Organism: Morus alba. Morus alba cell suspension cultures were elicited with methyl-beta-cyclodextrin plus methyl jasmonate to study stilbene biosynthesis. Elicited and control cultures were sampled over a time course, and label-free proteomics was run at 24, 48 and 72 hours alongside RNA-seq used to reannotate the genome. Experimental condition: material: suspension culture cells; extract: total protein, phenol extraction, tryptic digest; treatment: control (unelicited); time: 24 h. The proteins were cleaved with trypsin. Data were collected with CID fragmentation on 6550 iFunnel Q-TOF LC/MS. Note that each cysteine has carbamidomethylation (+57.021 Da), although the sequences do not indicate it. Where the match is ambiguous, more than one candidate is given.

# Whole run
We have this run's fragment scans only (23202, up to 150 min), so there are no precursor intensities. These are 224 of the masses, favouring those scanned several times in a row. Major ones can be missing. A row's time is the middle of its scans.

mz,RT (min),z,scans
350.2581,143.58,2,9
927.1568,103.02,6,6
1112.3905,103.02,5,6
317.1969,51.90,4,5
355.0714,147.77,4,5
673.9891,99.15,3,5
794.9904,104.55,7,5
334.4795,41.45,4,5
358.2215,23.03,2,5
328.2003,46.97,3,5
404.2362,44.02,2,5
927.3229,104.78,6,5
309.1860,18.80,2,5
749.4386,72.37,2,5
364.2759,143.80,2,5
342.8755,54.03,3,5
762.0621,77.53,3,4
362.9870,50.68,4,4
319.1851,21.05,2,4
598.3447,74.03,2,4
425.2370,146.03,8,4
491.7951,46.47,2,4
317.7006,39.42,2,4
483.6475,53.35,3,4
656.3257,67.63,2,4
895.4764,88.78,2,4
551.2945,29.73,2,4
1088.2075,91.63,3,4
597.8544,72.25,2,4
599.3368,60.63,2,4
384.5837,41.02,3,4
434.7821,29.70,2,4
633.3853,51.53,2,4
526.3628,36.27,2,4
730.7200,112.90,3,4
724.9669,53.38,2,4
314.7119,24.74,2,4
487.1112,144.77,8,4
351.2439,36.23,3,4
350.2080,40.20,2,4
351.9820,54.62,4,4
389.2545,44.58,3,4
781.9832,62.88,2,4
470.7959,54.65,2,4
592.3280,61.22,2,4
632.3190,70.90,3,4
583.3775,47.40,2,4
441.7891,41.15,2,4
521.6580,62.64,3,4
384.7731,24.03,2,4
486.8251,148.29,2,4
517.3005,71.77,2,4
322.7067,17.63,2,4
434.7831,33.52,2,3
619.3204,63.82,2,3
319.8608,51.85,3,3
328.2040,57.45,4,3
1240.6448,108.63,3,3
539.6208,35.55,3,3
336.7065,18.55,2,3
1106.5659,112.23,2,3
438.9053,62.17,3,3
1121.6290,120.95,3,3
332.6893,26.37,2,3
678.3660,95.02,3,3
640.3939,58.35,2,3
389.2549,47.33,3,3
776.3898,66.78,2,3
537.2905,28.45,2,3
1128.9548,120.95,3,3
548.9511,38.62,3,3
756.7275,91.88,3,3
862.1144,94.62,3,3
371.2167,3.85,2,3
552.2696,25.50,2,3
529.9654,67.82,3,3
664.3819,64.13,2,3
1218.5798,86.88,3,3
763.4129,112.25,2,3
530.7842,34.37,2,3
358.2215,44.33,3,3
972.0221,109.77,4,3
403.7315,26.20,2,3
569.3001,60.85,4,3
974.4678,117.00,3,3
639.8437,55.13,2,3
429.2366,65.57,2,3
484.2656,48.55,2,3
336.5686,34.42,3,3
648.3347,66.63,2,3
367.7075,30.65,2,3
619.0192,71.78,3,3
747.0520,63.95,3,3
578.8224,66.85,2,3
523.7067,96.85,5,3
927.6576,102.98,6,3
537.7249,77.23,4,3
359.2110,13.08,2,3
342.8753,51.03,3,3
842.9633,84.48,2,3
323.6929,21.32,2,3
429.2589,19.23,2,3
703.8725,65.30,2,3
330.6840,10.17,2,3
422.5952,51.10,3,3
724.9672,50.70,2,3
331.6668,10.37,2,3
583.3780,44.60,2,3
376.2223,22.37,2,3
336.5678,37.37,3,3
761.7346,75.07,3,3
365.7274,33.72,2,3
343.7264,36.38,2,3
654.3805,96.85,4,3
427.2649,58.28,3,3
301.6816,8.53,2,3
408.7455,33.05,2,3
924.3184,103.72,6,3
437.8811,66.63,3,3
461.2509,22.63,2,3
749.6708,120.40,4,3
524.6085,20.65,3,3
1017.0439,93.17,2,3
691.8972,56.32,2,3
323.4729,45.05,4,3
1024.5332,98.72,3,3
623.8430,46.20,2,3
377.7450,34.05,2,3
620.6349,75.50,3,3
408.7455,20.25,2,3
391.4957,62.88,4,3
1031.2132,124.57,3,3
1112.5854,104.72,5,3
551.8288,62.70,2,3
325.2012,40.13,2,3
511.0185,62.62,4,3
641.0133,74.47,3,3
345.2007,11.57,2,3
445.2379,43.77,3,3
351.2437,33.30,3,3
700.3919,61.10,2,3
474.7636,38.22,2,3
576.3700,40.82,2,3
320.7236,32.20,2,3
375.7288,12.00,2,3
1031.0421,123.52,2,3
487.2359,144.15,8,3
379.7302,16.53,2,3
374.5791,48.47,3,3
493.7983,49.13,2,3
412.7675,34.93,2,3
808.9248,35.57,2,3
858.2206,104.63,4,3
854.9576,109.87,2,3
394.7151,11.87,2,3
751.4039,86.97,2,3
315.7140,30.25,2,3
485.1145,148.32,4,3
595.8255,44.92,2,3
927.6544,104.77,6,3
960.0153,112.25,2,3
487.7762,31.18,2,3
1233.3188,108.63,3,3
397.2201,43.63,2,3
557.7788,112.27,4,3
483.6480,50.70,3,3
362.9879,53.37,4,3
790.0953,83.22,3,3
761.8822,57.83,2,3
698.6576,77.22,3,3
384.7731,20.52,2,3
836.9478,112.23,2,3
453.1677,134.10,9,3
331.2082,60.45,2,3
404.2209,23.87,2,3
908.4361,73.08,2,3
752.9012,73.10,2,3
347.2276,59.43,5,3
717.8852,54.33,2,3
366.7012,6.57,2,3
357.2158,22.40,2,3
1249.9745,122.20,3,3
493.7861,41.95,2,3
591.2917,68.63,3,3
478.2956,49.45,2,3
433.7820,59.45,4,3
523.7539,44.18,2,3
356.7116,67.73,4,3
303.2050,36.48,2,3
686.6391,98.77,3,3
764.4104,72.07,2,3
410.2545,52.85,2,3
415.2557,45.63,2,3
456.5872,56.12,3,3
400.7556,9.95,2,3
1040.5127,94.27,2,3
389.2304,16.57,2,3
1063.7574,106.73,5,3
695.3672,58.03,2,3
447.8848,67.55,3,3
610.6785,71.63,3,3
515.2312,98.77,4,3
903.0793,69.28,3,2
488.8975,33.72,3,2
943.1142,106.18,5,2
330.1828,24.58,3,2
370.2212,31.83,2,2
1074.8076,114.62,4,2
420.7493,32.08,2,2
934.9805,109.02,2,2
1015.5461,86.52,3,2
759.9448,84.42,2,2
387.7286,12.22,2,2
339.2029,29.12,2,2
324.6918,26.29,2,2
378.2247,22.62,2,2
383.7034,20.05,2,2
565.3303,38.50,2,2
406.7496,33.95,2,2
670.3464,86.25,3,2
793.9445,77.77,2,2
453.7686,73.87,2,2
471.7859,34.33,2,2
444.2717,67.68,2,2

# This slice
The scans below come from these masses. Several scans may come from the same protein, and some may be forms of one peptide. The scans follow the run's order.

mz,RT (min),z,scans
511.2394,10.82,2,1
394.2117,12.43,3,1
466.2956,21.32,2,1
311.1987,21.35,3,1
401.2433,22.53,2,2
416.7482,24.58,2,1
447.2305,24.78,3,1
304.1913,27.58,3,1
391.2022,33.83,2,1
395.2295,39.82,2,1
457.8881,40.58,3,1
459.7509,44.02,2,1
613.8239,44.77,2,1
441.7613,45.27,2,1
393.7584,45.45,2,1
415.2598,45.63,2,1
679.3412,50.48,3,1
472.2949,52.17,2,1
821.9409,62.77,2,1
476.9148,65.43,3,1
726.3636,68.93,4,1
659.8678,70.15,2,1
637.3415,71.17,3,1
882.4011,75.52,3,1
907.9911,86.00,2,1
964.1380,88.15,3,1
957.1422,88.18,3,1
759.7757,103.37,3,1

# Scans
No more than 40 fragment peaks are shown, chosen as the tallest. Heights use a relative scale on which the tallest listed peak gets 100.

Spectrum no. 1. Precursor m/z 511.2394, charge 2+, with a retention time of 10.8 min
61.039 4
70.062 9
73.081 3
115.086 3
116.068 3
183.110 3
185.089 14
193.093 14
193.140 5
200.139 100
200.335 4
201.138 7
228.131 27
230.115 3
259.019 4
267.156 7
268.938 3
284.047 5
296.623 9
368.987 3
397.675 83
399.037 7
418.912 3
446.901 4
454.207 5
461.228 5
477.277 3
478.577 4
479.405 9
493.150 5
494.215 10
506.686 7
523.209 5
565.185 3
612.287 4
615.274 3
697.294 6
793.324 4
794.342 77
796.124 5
Fragment matches: {"200.14": "a2+", "397.68": "y7++", "794.34": "y7+", "228.13": "b2+", "70.06": "imm P", "697.29": "y6+"}
Interpretation: NLPSSCTSR
Estimated confidence: 60%

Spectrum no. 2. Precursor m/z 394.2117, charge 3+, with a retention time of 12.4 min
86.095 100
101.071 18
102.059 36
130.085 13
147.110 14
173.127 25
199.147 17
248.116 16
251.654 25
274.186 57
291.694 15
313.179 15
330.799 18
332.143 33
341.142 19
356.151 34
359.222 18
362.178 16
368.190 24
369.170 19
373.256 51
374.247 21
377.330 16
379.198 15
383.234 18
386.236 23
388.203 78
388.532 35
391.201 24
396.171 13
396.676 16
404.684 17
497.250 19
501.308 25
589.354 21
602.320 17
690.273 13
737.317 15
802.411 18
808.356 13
Fragment matches: {"86.10": "imm L/I", "388.20": "precursor-H2O+++", "274.19": "y2+", "373.26": "y3+", "388.53": "precursor-NH3+++", "332.14": "b6-NH3++", "501.31": "y5+", "369.17": "b7++", "802.41": "y8+", "101.07": "imm Q", "404.68": "b8++", "362.18": "b3-NH3+", "737.32": "b7+", "396.17": "b8-NH3++", "808.36": "b8+"}
Interpretation: LQHEGDGAVVR
Estimated confidence: 75%

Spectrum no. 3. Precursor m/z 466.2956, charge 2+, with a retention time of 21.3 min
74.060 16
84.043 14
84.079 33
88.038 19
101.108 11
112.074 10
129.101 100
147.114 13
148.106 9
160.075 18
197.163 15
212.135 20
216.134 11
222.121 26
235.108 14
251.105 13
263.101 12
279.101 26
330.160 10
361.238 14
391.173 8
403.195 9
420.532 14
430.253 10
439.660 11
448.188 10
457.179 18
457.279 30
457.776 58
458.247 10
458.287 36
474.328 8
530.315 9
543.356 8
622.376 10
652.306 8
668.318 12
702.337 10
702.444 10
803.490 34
Fragment matches: {"457.78": "precursor-NH3++", "803.49": "y7+", "212.14": "b2-H2O+", "74.06": "imm T", "361.24": "y3+", "147.11": "y1+", "101.11": "a1+", "702.44": "y6+", "474.33": "y4+"}
Interpretation: KTEVLLTK
Estimated confidence: 98%

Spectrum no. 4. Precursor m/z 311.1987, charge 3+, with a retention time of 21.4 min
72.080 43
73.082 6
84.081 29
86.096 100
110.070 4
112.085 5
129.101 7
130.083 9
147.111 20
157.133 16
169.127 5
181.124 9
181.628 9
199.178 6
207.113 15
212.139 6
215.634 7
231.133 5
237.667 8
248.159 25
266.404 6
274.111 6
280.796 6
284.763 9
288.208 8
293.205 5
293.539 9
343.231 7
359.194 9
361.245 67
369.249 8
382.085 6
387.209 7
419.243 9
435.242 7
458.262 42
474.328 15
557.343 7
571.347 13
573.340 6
Same neutral mass as scan 3, at another charge and at about the same time. Shared peaks include scan 3's y1+, y3+ and y4+.
Fragment matches: {"86.10": "imm L/I", "361.25": "y3+", "72.08": "imm V", "458.26": "b4+", "84.08": "imm K-NH3", "248.16": "y2+", "147.11": "y1+", "474.33": "y4+", "571.35": "b5+", "181.12": "y3++", "359.19": "b3+", "237.67": "y4++", "343.23": "y3-H2O+", "129.10": "y1-H2O+", "212.14": "b2-H2O+", "231.13": "y2-NH3+"}
Interpretation: KTEVLLTK
Estimated confidence: 99%

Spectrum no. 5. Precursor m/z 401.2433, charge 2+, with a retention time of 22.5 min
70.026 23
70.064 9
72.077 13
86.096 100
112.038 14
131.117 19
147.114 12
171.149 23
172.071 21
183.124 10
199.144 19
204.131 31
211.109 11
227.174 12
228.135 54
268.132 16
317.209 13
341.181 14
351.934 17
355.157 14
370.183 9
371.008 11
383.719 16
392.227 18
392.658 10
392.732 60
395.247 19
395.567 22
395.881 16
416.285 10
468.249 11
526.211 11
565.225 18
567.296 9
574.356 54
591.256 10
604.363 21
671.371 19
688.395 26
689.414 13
Fragment matches: {"86.10": "imm L/I", "392.73": "precursor-NH3++", "574.36": "y6+", "228.14": "b2+", "204.13": "y2+", "688.40": "y7+", "172.07": "internal NG", "671.37": "y7-NH3+", "268.13": "b3-NH3+", "147.11": "y1+", "468.25": "b5-NH3+", "211.11": "b2-NH3+", "416.29": "y4+"}
Interpretation: LNGTVIGK
Estimated confidence: 90%

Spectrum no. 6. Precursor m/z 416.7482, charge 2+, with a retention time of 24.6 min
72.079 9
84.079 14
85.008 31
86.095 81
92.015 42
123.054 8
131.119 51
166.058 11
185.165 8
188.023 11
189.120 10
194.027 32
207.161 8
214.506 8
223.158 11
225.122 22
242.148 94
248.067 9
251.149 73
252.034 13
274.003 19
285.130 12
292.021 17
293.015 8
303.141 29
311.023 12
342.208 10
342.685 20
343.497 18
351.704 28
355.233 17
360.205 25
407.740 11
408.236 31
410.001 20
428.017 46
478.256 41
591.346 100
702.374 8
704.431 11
Fragment matches: {"591.35": "y5+", "242.15": "b2+", "86.10": "imm L/I", "478.26": "y4+", "408.24": "precursor-NH3++", "360.21": "y6++", "225.12": "b2-NH3+", "355.23": "b3+", "407.74": "precursor-H2O++", "702.37": "y6-NH3+"}
Interpretation: LQLTTTR
Estimated confidence: 95%

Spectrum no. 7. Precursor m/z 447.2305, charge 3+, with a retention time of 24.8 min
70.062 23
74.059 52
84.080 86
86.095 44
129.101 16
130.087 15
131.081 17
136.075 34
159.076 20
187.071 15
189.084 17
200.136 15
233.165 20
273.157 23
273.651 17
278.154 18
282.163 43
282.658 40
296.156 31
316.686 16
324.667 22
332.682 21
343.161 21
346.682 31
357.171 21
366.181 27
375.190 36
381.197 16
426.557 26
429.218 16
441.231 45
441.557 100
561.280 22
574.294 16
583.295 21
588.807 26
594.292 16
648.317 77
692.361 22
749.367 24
Fragment matches: {"441.56": "precursor-NH3+++", "84.08": "imm K-NH3", "648.32": "y6+", "74.06": "y1++", "441.23": "precursor-H2O+++", "86.10": "imm L/I", "375.19": "y7++", "136.08": "imm Y", "296.16": "b5++", "346.68": "b6++", "366.18": "y7-H2O++", "588.81": "y11++", "749.37": "y7+", "692.36": "b6+", "324.67": "y6++", "561.28": "y5+", "159.08": "internal EG-CO", "189.08": "internal TS", "574.29": "b5-NH3+", "381.20": "b7-H2O++", "129.10": "y1-H2O+", "130.09": "y1-NH3+", "187.07": "internal EG"}
Interpretation: YKEGLTSDEGIK
Estimated confidence: 90%

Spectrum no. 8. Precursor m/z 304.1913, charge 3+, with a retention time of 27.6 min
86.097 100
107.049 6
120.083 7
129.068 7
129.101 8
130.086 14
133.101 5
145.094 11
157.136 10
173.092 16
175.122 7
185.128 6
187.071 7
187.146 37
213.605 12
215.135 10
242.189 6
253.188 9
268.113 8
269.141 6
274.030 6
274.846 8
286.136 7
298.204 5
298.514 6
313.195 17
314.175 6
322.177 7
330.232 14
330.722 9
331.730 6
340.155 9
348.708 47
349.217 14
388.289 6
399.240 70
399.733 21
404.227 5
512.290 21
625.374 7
Fragment matches: {"86.10": "imm L/I", "399.24": "y7++", "348.71": "y6++", "187.15": "a2+", "512.29": "y4+", "313.20": "y5++", "173.09": "internal TA", "215.14": "b2+", "625.37": "y5+", "175.12": "y1+", "298.51": "precursor-NH3+++", "185.13": "internal AL"}
Interpretation: LTALLHSR
Estimated confidence: 80%

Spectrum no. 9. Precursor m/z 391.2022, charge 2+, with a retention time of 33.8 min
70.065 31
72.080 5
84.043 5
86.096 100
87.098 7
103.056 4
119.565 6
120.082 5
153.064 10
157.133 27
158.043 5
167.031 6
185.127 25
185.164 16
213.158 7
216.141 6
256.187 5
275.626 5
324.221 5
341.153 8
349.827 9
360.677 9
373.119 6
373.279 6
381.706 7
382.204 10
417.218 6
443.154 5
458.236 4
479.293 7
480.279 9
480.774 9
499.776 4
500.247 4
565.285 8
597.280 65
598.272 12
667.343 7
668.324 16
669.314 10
Fragment matches: {"86.10": "imm L/I", "597.28": "y5+", "157.13": "a2+", "185.13": "b2+", "668.32": "y6+", "382.20": "precursor-H2O++", "87.10": "imm L/I 13C", "120.08": "imm F"}
Interpretation: LASMGFR
Estimated confidence: 60%

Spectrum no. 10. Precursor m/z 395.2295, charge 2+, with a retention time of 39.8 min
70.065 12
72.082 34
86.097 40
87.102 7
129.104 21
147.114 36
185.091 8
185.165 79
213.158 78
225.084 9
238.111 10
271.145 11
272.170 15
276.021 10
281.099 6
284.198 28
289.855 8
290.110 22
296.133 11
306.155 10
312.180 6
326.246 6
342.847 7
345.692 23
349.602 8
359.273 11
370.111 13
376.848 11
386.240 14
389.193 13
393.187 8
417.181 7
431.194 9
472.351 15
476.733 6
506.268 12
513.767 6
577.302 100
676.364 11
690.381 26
Fragment matches: {"577.30": "y5+", "185.17": "a2+", "213.16": "b2+", "86.10": "imm L/I", "147.11": "y1+", "72.08": "imm V", "284.20": "b3+", "690.38": "y6+", "345.69": "y6++", "129.10": "y1-H2O+", "506.27": "y4+", "431.19": "internal ALMD", "393.19": "y3+", "87.10": "imm L/I 13C"}
Interpretation: VLALMDK
Estimated confidence: 98%

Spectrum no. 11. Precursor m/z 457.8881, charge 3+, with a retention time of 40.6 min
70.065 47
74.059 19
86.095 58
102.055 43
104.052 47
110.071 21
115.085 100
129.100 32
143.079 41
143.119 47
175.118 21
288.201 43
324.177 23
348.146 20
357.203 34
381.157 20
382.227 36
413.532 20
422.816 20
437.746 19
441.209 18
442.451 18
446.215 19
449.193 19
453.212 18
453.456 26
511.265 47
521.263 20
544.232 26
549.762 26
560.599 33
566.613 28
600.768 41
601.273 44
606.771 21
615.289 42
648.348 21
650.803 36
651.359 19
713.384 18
Fragment matches: {"115.09": "a2+", "86.10": "imm L/I", "70.07": "imm P", "104.05": "imm M", "102.06": "imm E", "288.20": "y2+", "615.29": "y10++", "143.08": "b2+", "650.80": "y11++", "549.76": "y9++", "324.18": "y5++", "606.77": "y10-NH3++", "175.12": "y1+", "110.07": "imm H", "521.26": "y8++"}
Interpretation: AAMGHQEPFDLR
Estimated confidence: 99%

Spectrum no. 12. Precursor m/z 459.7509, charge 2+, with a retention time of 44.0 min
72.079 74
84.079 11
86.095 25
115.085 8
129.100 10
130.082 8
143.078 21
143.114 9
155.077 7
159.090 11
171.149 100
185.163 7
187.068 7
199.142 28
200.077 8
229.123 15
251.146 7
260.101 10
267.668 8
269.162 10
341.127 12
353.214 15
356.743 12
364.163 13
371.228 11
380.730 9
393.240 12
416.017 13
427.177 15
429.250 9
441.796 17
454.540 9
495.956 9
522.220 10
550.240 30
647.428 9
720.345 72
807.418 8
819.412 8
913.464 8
Fragment matches: {"171.15": "a2+", "72.08": "imm V", "720.35": "y6+", "550.24": "y4+", "199.14": "b2+", "86.10": "imm L/I", "364.16": "y3+", "84.08": "imm K-NH3", "159.09": "imm W", "129.10": "y1-H2O+", "819.41": "y7+"}
Interpretation: VVGIWGCK
Estimated confidence: 98%

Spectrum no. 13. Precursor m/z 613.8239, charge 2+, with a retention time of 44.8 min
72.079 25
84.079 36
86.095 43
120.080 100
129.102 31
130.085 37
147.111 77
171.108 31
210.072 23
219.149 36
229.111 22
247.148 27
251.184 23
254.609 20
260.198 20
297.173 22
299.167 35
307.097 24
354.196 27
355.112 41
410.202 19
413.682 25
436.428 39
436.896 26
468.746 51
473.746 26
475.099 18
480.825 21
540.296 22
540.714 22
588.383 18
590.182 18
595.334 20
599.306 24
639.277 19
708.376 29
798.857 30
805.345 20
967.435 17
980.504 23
Fragment matches: no ion series assigned
Interpretation: unknown

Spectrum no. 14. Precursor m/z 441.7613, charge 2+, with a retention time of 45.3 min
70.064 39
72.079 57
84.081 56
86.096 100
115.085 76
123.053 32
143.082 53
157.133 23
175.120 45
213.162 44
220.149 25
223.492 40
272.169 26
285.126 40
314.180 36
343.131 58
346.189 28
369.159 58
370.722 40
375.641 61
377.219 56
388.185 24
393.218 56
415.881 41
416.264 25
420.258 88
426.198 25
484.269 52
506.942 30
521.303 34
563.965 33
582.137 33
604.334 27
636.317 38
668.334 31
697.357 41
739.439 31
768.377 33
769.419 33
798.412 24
Fragment matches: {"86.10": "imm L/I", "115.09": "a1+", "72.08": "imm V", "393.22": "b3+", "377.22": "y3+", "143.08": "b1+", "175.12": "y1+", "370.72": "y6++", "314.18": "y5++"}
Interpretation: (+43.01)-VLHITTR
Estimated confidence: 90%

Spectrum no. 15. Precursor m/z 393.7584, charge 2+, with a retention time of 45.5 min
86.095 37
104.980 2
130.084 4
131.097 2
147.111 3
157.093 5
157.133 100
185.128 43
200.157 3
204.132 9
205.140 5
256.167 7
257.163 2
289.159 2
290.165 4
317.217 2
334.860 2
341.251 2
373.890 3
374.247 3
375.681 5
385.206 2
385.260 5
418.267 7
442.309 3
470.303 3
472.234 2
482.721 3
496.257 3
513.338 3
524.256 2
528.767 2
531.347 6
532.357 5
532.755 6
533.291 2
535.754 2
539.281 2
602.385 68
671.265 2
Fragment matches: {"157.13": "a2+", "602.39": "y6+", "185.13": "b2+", "86.10": "imm L/I", "204.13": "y2+", "256.17": "b3+", "418.27": "y4+", "531.35": "y5+", "130.08": "y1-NH3+", "470.30": "b5+", "513.34": "y5-H2O+", "147.11": "y1+", "317.22": "y3+"}
Interpretation: AIALTLGK
Estimated confidence: 99%

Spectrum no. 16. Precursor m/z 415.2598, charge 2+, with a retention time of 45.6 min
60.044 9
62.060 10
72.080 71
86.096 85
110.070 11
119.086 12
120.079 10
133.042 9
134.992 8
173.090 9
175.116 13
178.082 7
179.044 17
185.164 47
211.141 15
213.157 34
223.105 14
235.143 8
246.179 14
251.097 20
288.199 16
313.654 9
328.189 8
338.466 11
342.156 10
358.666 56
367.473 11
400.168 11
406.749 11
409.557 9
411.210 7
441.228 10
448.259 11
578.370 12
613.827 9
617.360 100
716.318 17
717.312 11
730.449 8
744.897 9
Fragment matches: {"617.36": "y5+", "86.10": "imm L/I", "72.08": "imm V", "185.16": "a2+", "213.16": "b2+", "288.20": "y2+", "175.12": "y1+", "406.75": "precursor-NH3++", "730.45": "y6+", "328.19": "b3+"}
Interpretation: VLDTILR
Estimated confidence: 90%

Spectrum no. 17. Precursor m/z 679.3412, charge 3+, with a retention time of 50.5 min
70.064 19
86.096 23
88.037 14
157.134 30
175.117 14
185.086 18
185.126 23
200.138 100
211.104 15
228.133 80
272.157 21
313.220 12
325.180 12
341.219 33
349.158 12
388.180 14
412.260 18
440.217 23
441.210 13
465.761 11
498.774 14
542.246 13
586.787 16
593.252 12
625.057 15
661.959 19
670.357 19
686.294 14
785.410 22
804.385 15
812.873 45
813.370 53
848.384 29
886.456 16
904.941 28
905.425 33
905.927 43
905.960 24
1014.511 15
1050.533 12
Fragment matches: {"200.14": "a2+", "228.13": "b2+", "813.37": "y14++ 13C", "812.87": "y14++", "341.22": "b3+", "848.38": "y15++", "904.94": "y16++", "440.22": "internal PGVAD", "86.10": "imm L/I", "70.06": "imm P", "412.26": "b4+", "211.10": "b2-NH3+", "686.29": "y11++", "313.22": "a3+"}
Interpretation: NILAPGVADPHGTWHYCK
Estimated confidence: 60%

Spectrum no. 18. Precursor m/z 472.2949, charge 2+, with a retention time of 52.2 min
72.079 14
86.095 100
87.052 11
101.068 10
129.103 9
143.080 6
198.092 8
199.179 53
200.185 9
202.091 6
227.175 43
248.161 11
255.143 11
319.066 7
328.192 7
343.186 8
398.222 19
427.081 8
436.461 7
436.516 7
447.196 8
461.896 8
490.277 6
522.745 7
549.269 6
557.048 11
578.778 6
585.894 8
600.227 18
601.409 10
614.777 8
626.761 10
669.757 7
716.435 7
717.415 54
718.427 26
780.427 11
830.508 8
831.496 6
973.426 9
Fragment matches: {"86.10": "imm L/I", "717.42": "y6+", "199.18": "a2+", "227.18": "b2+", "248.16": "y2+", "129.10": "y1-H2O+", "830.51": "y7+"}
Interpretation: IINELITK
Estimated confidence: 25%
Alternatives: LLNELLTK, probability 5%

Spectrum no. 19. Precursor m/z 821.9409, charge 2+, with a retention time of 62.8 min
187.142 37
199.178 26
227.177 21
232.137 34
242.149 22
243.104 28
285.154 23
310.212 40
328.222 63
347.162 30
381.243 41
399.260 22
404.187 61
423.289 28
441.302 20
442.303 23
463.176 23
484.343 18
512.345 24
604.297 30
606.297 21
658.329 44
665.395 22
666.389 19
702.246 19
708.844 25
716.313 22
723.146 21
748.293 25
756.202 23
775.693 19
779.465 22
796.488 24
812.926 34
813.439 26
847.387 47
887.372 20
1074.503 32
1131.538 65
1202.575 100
Fragment matches: {"1202.58": "y12+", "1131.54": "y11+", "328.22": "b3+", "404.19": "y4+", "847.39": "y8+", "658.33": "y13++", "310.21": "b3-H2O+", "232.14": "y2+", "812.93": "precursor-H2O++", "1074.50": "y10+", "604.30": "y6+", "347.16": "y3+", "423.29": "b4-H2O+", "199.18": "a2+", "813.44": "precursor-NH3++", "708.84": "y14++", "512.35": "b5+", "796.49": "b8+", "285.15": "internal GNI", "399.26": "internal ITIA", "716.31": "y7-NH3+", "665.40": "b7-H2O+", "779.47": "b8-NH3+", "242.15": "internal IAG", "227.18": "b2+", "441.30": "b4+", "666.39": "b7-NH3+", "484.34": "a5+"}
Interpretation: LITIAGNINESLGDGR
Estimated confidence: 99%

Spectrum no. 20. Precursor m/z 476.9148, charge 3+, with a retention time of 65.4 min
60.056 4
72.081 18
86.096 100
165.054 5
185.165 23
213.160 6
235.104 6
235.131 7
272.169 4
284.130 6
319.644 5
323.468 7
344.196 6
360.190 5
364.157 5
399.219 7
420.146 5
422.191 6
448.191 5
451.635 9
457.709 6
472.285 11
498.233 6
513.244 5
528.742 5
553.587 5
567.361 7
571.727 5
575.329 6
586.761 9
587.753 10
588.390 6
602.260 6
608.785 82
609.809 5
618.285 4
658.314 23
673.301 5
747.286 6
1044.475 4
Fragment matches: no ion series assigned
Interpretation: no reliable match

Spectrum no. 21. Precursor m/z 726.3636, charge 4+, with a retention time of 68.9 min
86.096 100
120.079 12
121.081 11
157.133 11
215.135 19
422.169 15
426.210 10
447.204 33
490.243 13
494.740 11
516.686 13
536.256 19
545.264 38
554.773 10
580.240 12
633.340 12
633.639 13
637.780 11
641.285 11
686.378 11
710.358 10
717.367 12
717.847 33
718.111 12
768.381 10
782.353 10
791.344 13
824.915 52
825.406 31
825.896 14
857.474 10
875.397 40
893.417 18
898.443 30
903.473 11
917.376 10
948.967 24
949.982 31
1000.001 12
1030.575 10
Fragment matches: {"86.10": "imm L/I", "824.92": "y15++", "875.40": "b9-H2O+", "545.26": "b11-H2O++", "447.20": "b9++", "898.44": "y16++", "948.97": "y17++", "215.14": "a2+", "893.42": "b9+", "120.08": "imm F", "494.74": "b10-H2O++"}
Interpretation: EIEAHGGQALTFGGDVSKEEDVELMIK
Estimated confidence: 60%

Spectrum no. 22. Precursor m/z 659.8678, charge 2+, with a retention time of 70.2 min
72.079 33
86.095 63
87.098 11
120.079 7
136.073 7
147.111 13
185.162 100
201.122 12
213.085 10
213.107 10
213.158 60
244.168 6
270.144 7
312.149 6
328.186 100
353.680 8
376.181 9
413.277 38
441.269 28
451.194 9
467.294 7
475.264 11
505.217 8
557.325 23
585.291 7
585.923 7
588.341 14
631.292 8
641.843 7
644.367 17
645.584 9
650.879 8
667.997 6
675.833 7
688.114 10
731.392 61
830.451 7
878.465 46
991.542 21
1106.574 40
Fragment matches: {"185.16": "a2+", "328.19": "b3+", "86.10": "imm L/I", "731.39": "y7+", "213.16": "b2+", "878.47": "y8+", "1106.57": "y10+", "413.28": "a4+", "72.08": "imm V", "441.27": "b4+", "557.33": "y5+", "991.54": "y9+", "644.37": "y6+", "588.34": "b5+", "147.11": "y1+", "87.10": "imm L/I 13C", "213.09": "internal PD", "120.08": "imm F"}
Interpretation: VIDLFSSPDVVK
Estimated confidence: 99%

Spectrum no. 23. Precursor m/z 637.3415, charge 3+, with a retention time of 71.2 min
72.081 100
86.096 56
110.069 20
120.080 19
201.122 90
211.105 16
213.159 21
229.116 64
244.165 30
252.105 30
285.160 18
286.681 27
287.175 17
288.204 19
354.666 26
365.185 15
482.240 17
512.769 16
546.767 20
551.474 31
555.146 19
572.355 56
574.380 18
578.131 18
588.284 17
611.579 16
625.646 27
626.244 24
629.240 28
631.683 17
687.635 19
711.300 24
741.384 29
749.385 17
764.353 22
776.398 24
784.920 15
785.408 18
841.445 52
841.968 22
Fragment matches: {"72.08": "imm V", "201.12": "a2+", "229.12": "b2+", "572.36": "y5+", "86.10": "imm L/I", "841.45": "y16++", "286.68": "y5++", "776.40": "y15-NH3++", "213.16": "internal VL", "546.77": "b11-H2O++", "110.07": "imm H", "120.08": "imm F", "288.20": "y2+", "749.39": "y14++", "211.11": "b2-H2O+", "784.92": "y15++"}
Interpretation: EVLAGGHLGFEEVQGVLR
Estimated confidence: 90%

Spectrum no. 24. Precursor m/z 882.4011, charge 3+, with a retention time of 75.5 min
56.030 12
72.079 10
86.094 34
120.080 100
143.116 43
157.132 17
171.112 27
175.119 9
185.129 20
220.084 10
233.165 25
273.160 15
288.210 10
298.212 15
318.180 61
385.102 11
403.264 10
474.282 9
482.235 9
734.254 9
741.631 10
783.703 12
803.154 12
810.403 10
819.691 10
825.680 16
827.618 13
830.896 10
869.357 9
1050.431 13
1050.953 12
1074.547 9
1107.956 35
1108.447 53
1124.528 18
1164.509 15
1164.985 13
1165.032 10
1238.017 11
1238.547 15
Fragment matches: {"120.08": "imm F", "318.18": "b3+", "143.12": "a2+", "1107.96": "y17++", "86.09": "imm L/I", "171.11": "b2+", "825.68": "y19+++", "1164.51": "b10+", "1050.43": "y16++", "1238.02": "y19++", "474.28": "y3+", "482.24": "y7++", "175.12": "y1+"}
Interpretation: GLFIDSCYAHCQTEMQETWLR
Estimated confidence: 90%

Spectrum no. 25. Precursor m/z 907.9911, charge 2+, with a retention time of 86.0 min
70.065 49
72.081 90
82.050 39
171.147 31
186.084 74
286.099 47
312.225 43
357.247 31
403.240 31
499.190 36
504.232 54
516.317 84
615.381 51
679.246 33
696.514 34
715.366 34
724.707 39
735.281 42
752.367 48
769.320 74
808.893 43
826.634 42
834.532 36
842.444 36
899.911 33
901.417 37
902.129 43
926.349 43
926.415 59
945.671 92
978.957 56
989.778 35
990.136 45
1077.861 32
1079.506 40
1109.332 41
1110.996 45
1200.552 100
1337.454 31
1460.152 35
Fragment matches: no ion series assigned
Interpretation: no confident match

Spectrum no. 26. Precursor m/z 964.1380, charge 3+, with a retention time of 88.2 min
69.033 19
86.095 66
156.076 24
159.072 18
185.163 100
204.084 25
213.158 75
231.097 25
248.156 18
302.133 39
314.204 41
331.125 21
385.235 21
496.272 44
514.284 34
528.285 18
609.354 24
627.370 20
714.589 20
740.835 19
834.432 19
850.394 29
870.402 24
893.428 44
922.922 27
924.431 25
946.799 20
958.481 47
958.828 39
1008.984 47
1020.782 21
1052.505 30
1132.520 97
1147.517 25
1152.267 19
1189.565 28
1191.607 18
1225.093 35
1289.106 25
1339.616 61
Fragment matches: {"185.16": "a2+", "1132.52": "y21++", "213.16": "b2+", "86.10": "imm L/I", "1339.62": "y25++", "1008.98": "y19++", "496.27": "b5-H2O+", "314.20": "b3+", "302.13": "internal TEA", "514.28": "b5+", "1052.51": "y20++", "850.39": "y16++", "1289.11": "y24++", "231.10": "internal TE", "609.35": "b6-H2O+", "627.37": "b6+", "834.43": "y7+", "1191.61": "b11+", "248.16": "y2+"}
Interpretation: LVTEAICSGIFNDLGSGSNVDVCVITK + a sodium ion in place of a proton (+21.982 Da) (site open)
Estimated confidence: 40%

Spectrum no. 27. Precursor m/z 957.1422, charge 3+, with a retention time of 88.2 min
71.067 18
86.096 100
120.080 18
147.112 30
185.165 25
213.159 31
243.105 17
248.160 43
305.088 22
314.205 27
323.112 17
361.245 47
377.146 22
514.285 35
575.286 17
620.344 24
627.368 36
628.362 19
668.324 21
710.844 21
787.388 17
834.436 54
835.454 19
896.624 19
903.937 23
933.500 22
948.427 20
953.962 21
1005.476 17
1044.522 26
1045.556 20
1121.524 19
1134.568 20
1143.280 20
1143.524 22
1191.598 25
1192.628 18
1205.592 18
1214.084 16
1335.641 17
Fragment matches: {"86.10": "imm L/I", "834.44": "y7+", "361.25": "y3+", "248.16": "y2+", "627.37": "b6+", "514.29": "b5+", "213.16": "b2+", "147.11": "y1+", "314.21": "b3+", "1044.52": "b10+", "185.17": "a2+", "1191.60": "b11+", "620.34": "y5+", "903.94": "y17-H2O++", "933.50": "y8+", "305.09": "internal CSG", "668.32": "y13++", "1134.57": "y10+", "1121.52": "y21++", "120.08": "imm F", "1335.64": "y13+", "787.39": "b7+"}
Interpretation: LVTEAICSGIFNDLGSGSNVDVCVITK isolated at M+1
Estimated confidence: 85%

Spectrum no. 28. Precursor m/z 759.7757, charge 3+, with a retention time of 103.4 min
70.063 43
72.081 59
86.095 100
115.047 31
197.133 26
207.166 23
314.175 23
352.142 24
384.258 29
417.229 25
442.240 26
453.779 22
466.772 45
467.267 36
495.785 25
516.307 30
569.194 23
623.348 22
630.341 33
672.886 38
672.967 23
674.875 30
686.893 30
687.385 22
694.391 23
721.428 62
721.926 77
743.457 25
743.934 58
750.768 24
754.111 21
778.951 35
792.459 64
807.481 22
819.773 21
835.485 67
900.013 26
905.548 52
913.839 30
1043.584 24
Fragment matches: {"86.10": "imm L/I", "721.93": "y16++", "835.49": "b8+", "792.46": "y8+", "721.43": "y7+", "72.08": "imm V", "905.55": "y9+", "466.77": "b9++", "778.95": "b17++", "516.31": "b10++", "686.89": "b15++"}
Interpretation: GPLHAIFVPVGGGGLIAGIAAYVK
Estimated confidence: 90%

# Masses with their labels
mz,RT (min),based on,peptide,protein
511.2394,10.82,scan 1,NLPSSCTSR (uncertain),"Pectin acetylesterase (W9SIN9), if the peptide is right"
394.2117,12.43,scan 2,LQHEGDGAVVR (uncertain),"Pirin-like protein (W9RWF5), if the peptide is right"
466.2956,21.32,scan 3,KTEVLLTK,Proteasome subunit beta (W9SWZ3)
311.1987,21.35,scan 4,KTEVLLTK,Proteasome subunit beta (W9SWZ3)
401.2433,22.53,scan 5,LNGTVIGK,Polyadenylate-binding protein RBP47C (W9R830)
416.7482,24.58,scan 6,LQLTTTR,non-reducing end alpha-L-arabinofuranosidase (W9SI03)
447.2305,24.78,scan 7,YKEGLTSDEGIK,Proteasome subunit beta (W9SWZ3)
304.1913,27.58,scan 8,LTALLHSR (uncertain),"Nuclear pore complex protein (W9QKS5), if the peptide is right"
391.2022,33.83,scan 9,LASMGFR (uncertain),"DUF1421 domain-containing protein (W9STD6), if the peptide is right"
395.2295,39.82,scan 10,VLALMDK,Nuclear pore complex protein (W9QKS5)
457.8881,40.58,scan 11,AAMGHQEPFDLR,non-reducing end alpha-L-arabinofuranosidase (W9SI03)
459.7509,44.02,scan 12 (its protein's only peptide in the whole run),VVGIWGCK,60S ribosomal protein L37a (W9SDH6) (rests on one peptide)
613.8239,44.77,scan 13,unknown,-
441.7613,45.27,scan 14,(+43.01)-VLHITTR,40S ribosomal protein S20-2 (W9RZK8)
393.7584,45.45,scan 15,AIALTLGK,3-oxoacyl-[acyl-carrier-protein] reductase (W9RYU2)
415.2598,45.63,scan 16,VLDTILR,Anthranilate phosphoribosyltransferase (W9RCP9)
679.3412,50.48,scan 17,NILAPGVADPHGTWHYCK (uncertain),"Pectin acetylesterase (W9SIN9), if the peptide is right"
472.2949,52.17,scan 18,IINELITK (only a guess),"E1 ubiquitin-activating enzyme (W9QQR2), if the peptide is right"
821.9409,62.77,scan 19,LITIAGNINESLGDGR,E1 ubiquitin-activating enzyme (W9QQR2)
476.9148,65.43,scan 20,unknown,-
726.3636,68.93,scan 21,EIEAHGGQALTFGGDVSKEEDVELMIK (uncertain),"3-oxoacyl-[acyl-carrier-protein] reductase (W9RYU2), if the peptide is right"
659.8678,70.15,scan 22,VIDLFSSPDVVK,40S ribosomal protein S20-2 (W9RZK8)
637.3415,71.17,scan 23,EVLAGGHLGFEEVQGVLR,Anthranilate phosphoribosyltransferase (W9RCP9)
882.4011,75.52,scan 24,GLFIDSCYAHCQTEMQETWLR,Pectin acetylesterase (W9SIN9)
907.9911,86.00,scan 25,unknown,-
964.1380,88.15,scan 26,"LVTEAICSGIFNDLGSGSNVDVCVITK and a sodium ion in place of a proton (+21.982 Da), position not fixed by the fragments (only a guess)","Proteasome subunit beta (W9SWZ3), if the peptide is right"
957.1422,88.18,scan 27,LVTEAICSGIFNDLGSGSNVDVCVITK isolated at M+1,Proteasome subunit beta (W9SWZ3)
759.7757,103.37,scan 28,GPLHAIFVPVGGGGLIAGIAAYVK,Threonine dehydratase (W9RGL2)

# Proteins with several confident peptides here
- Scans 3, 4, 7 and 27: 3 peptides of Proteasome subunit beta (L484_017699, W9SWZ3, Morus notabilis). These scans cover residues 181-219 and 247-254 of its 273 residues. Scan 26 may belong here too.
- Scans 6 and 11: 2 peptides of non-reducing end alpha-L-arabinofuranosidase (L484_027934, W9SI03, Morus notabilis). These scans cover residues 216-222 and 334-345 of its 620 residues.
- Scans 14 and 22: 2 peptides of 40S ribosomal protein S20-2 (L484_014113, W9RZK8, Morus notabilis). These scans cover residues 63-69 and 91-102 of its 122 residues.
- Scans 16 and 23: 2 peptides of Anthranilate phosphoribosyltransferase (L484_027694, W9RCP9, Morus notabilis). These scans cover residues 118-124 and 221-238 of its 627 residues.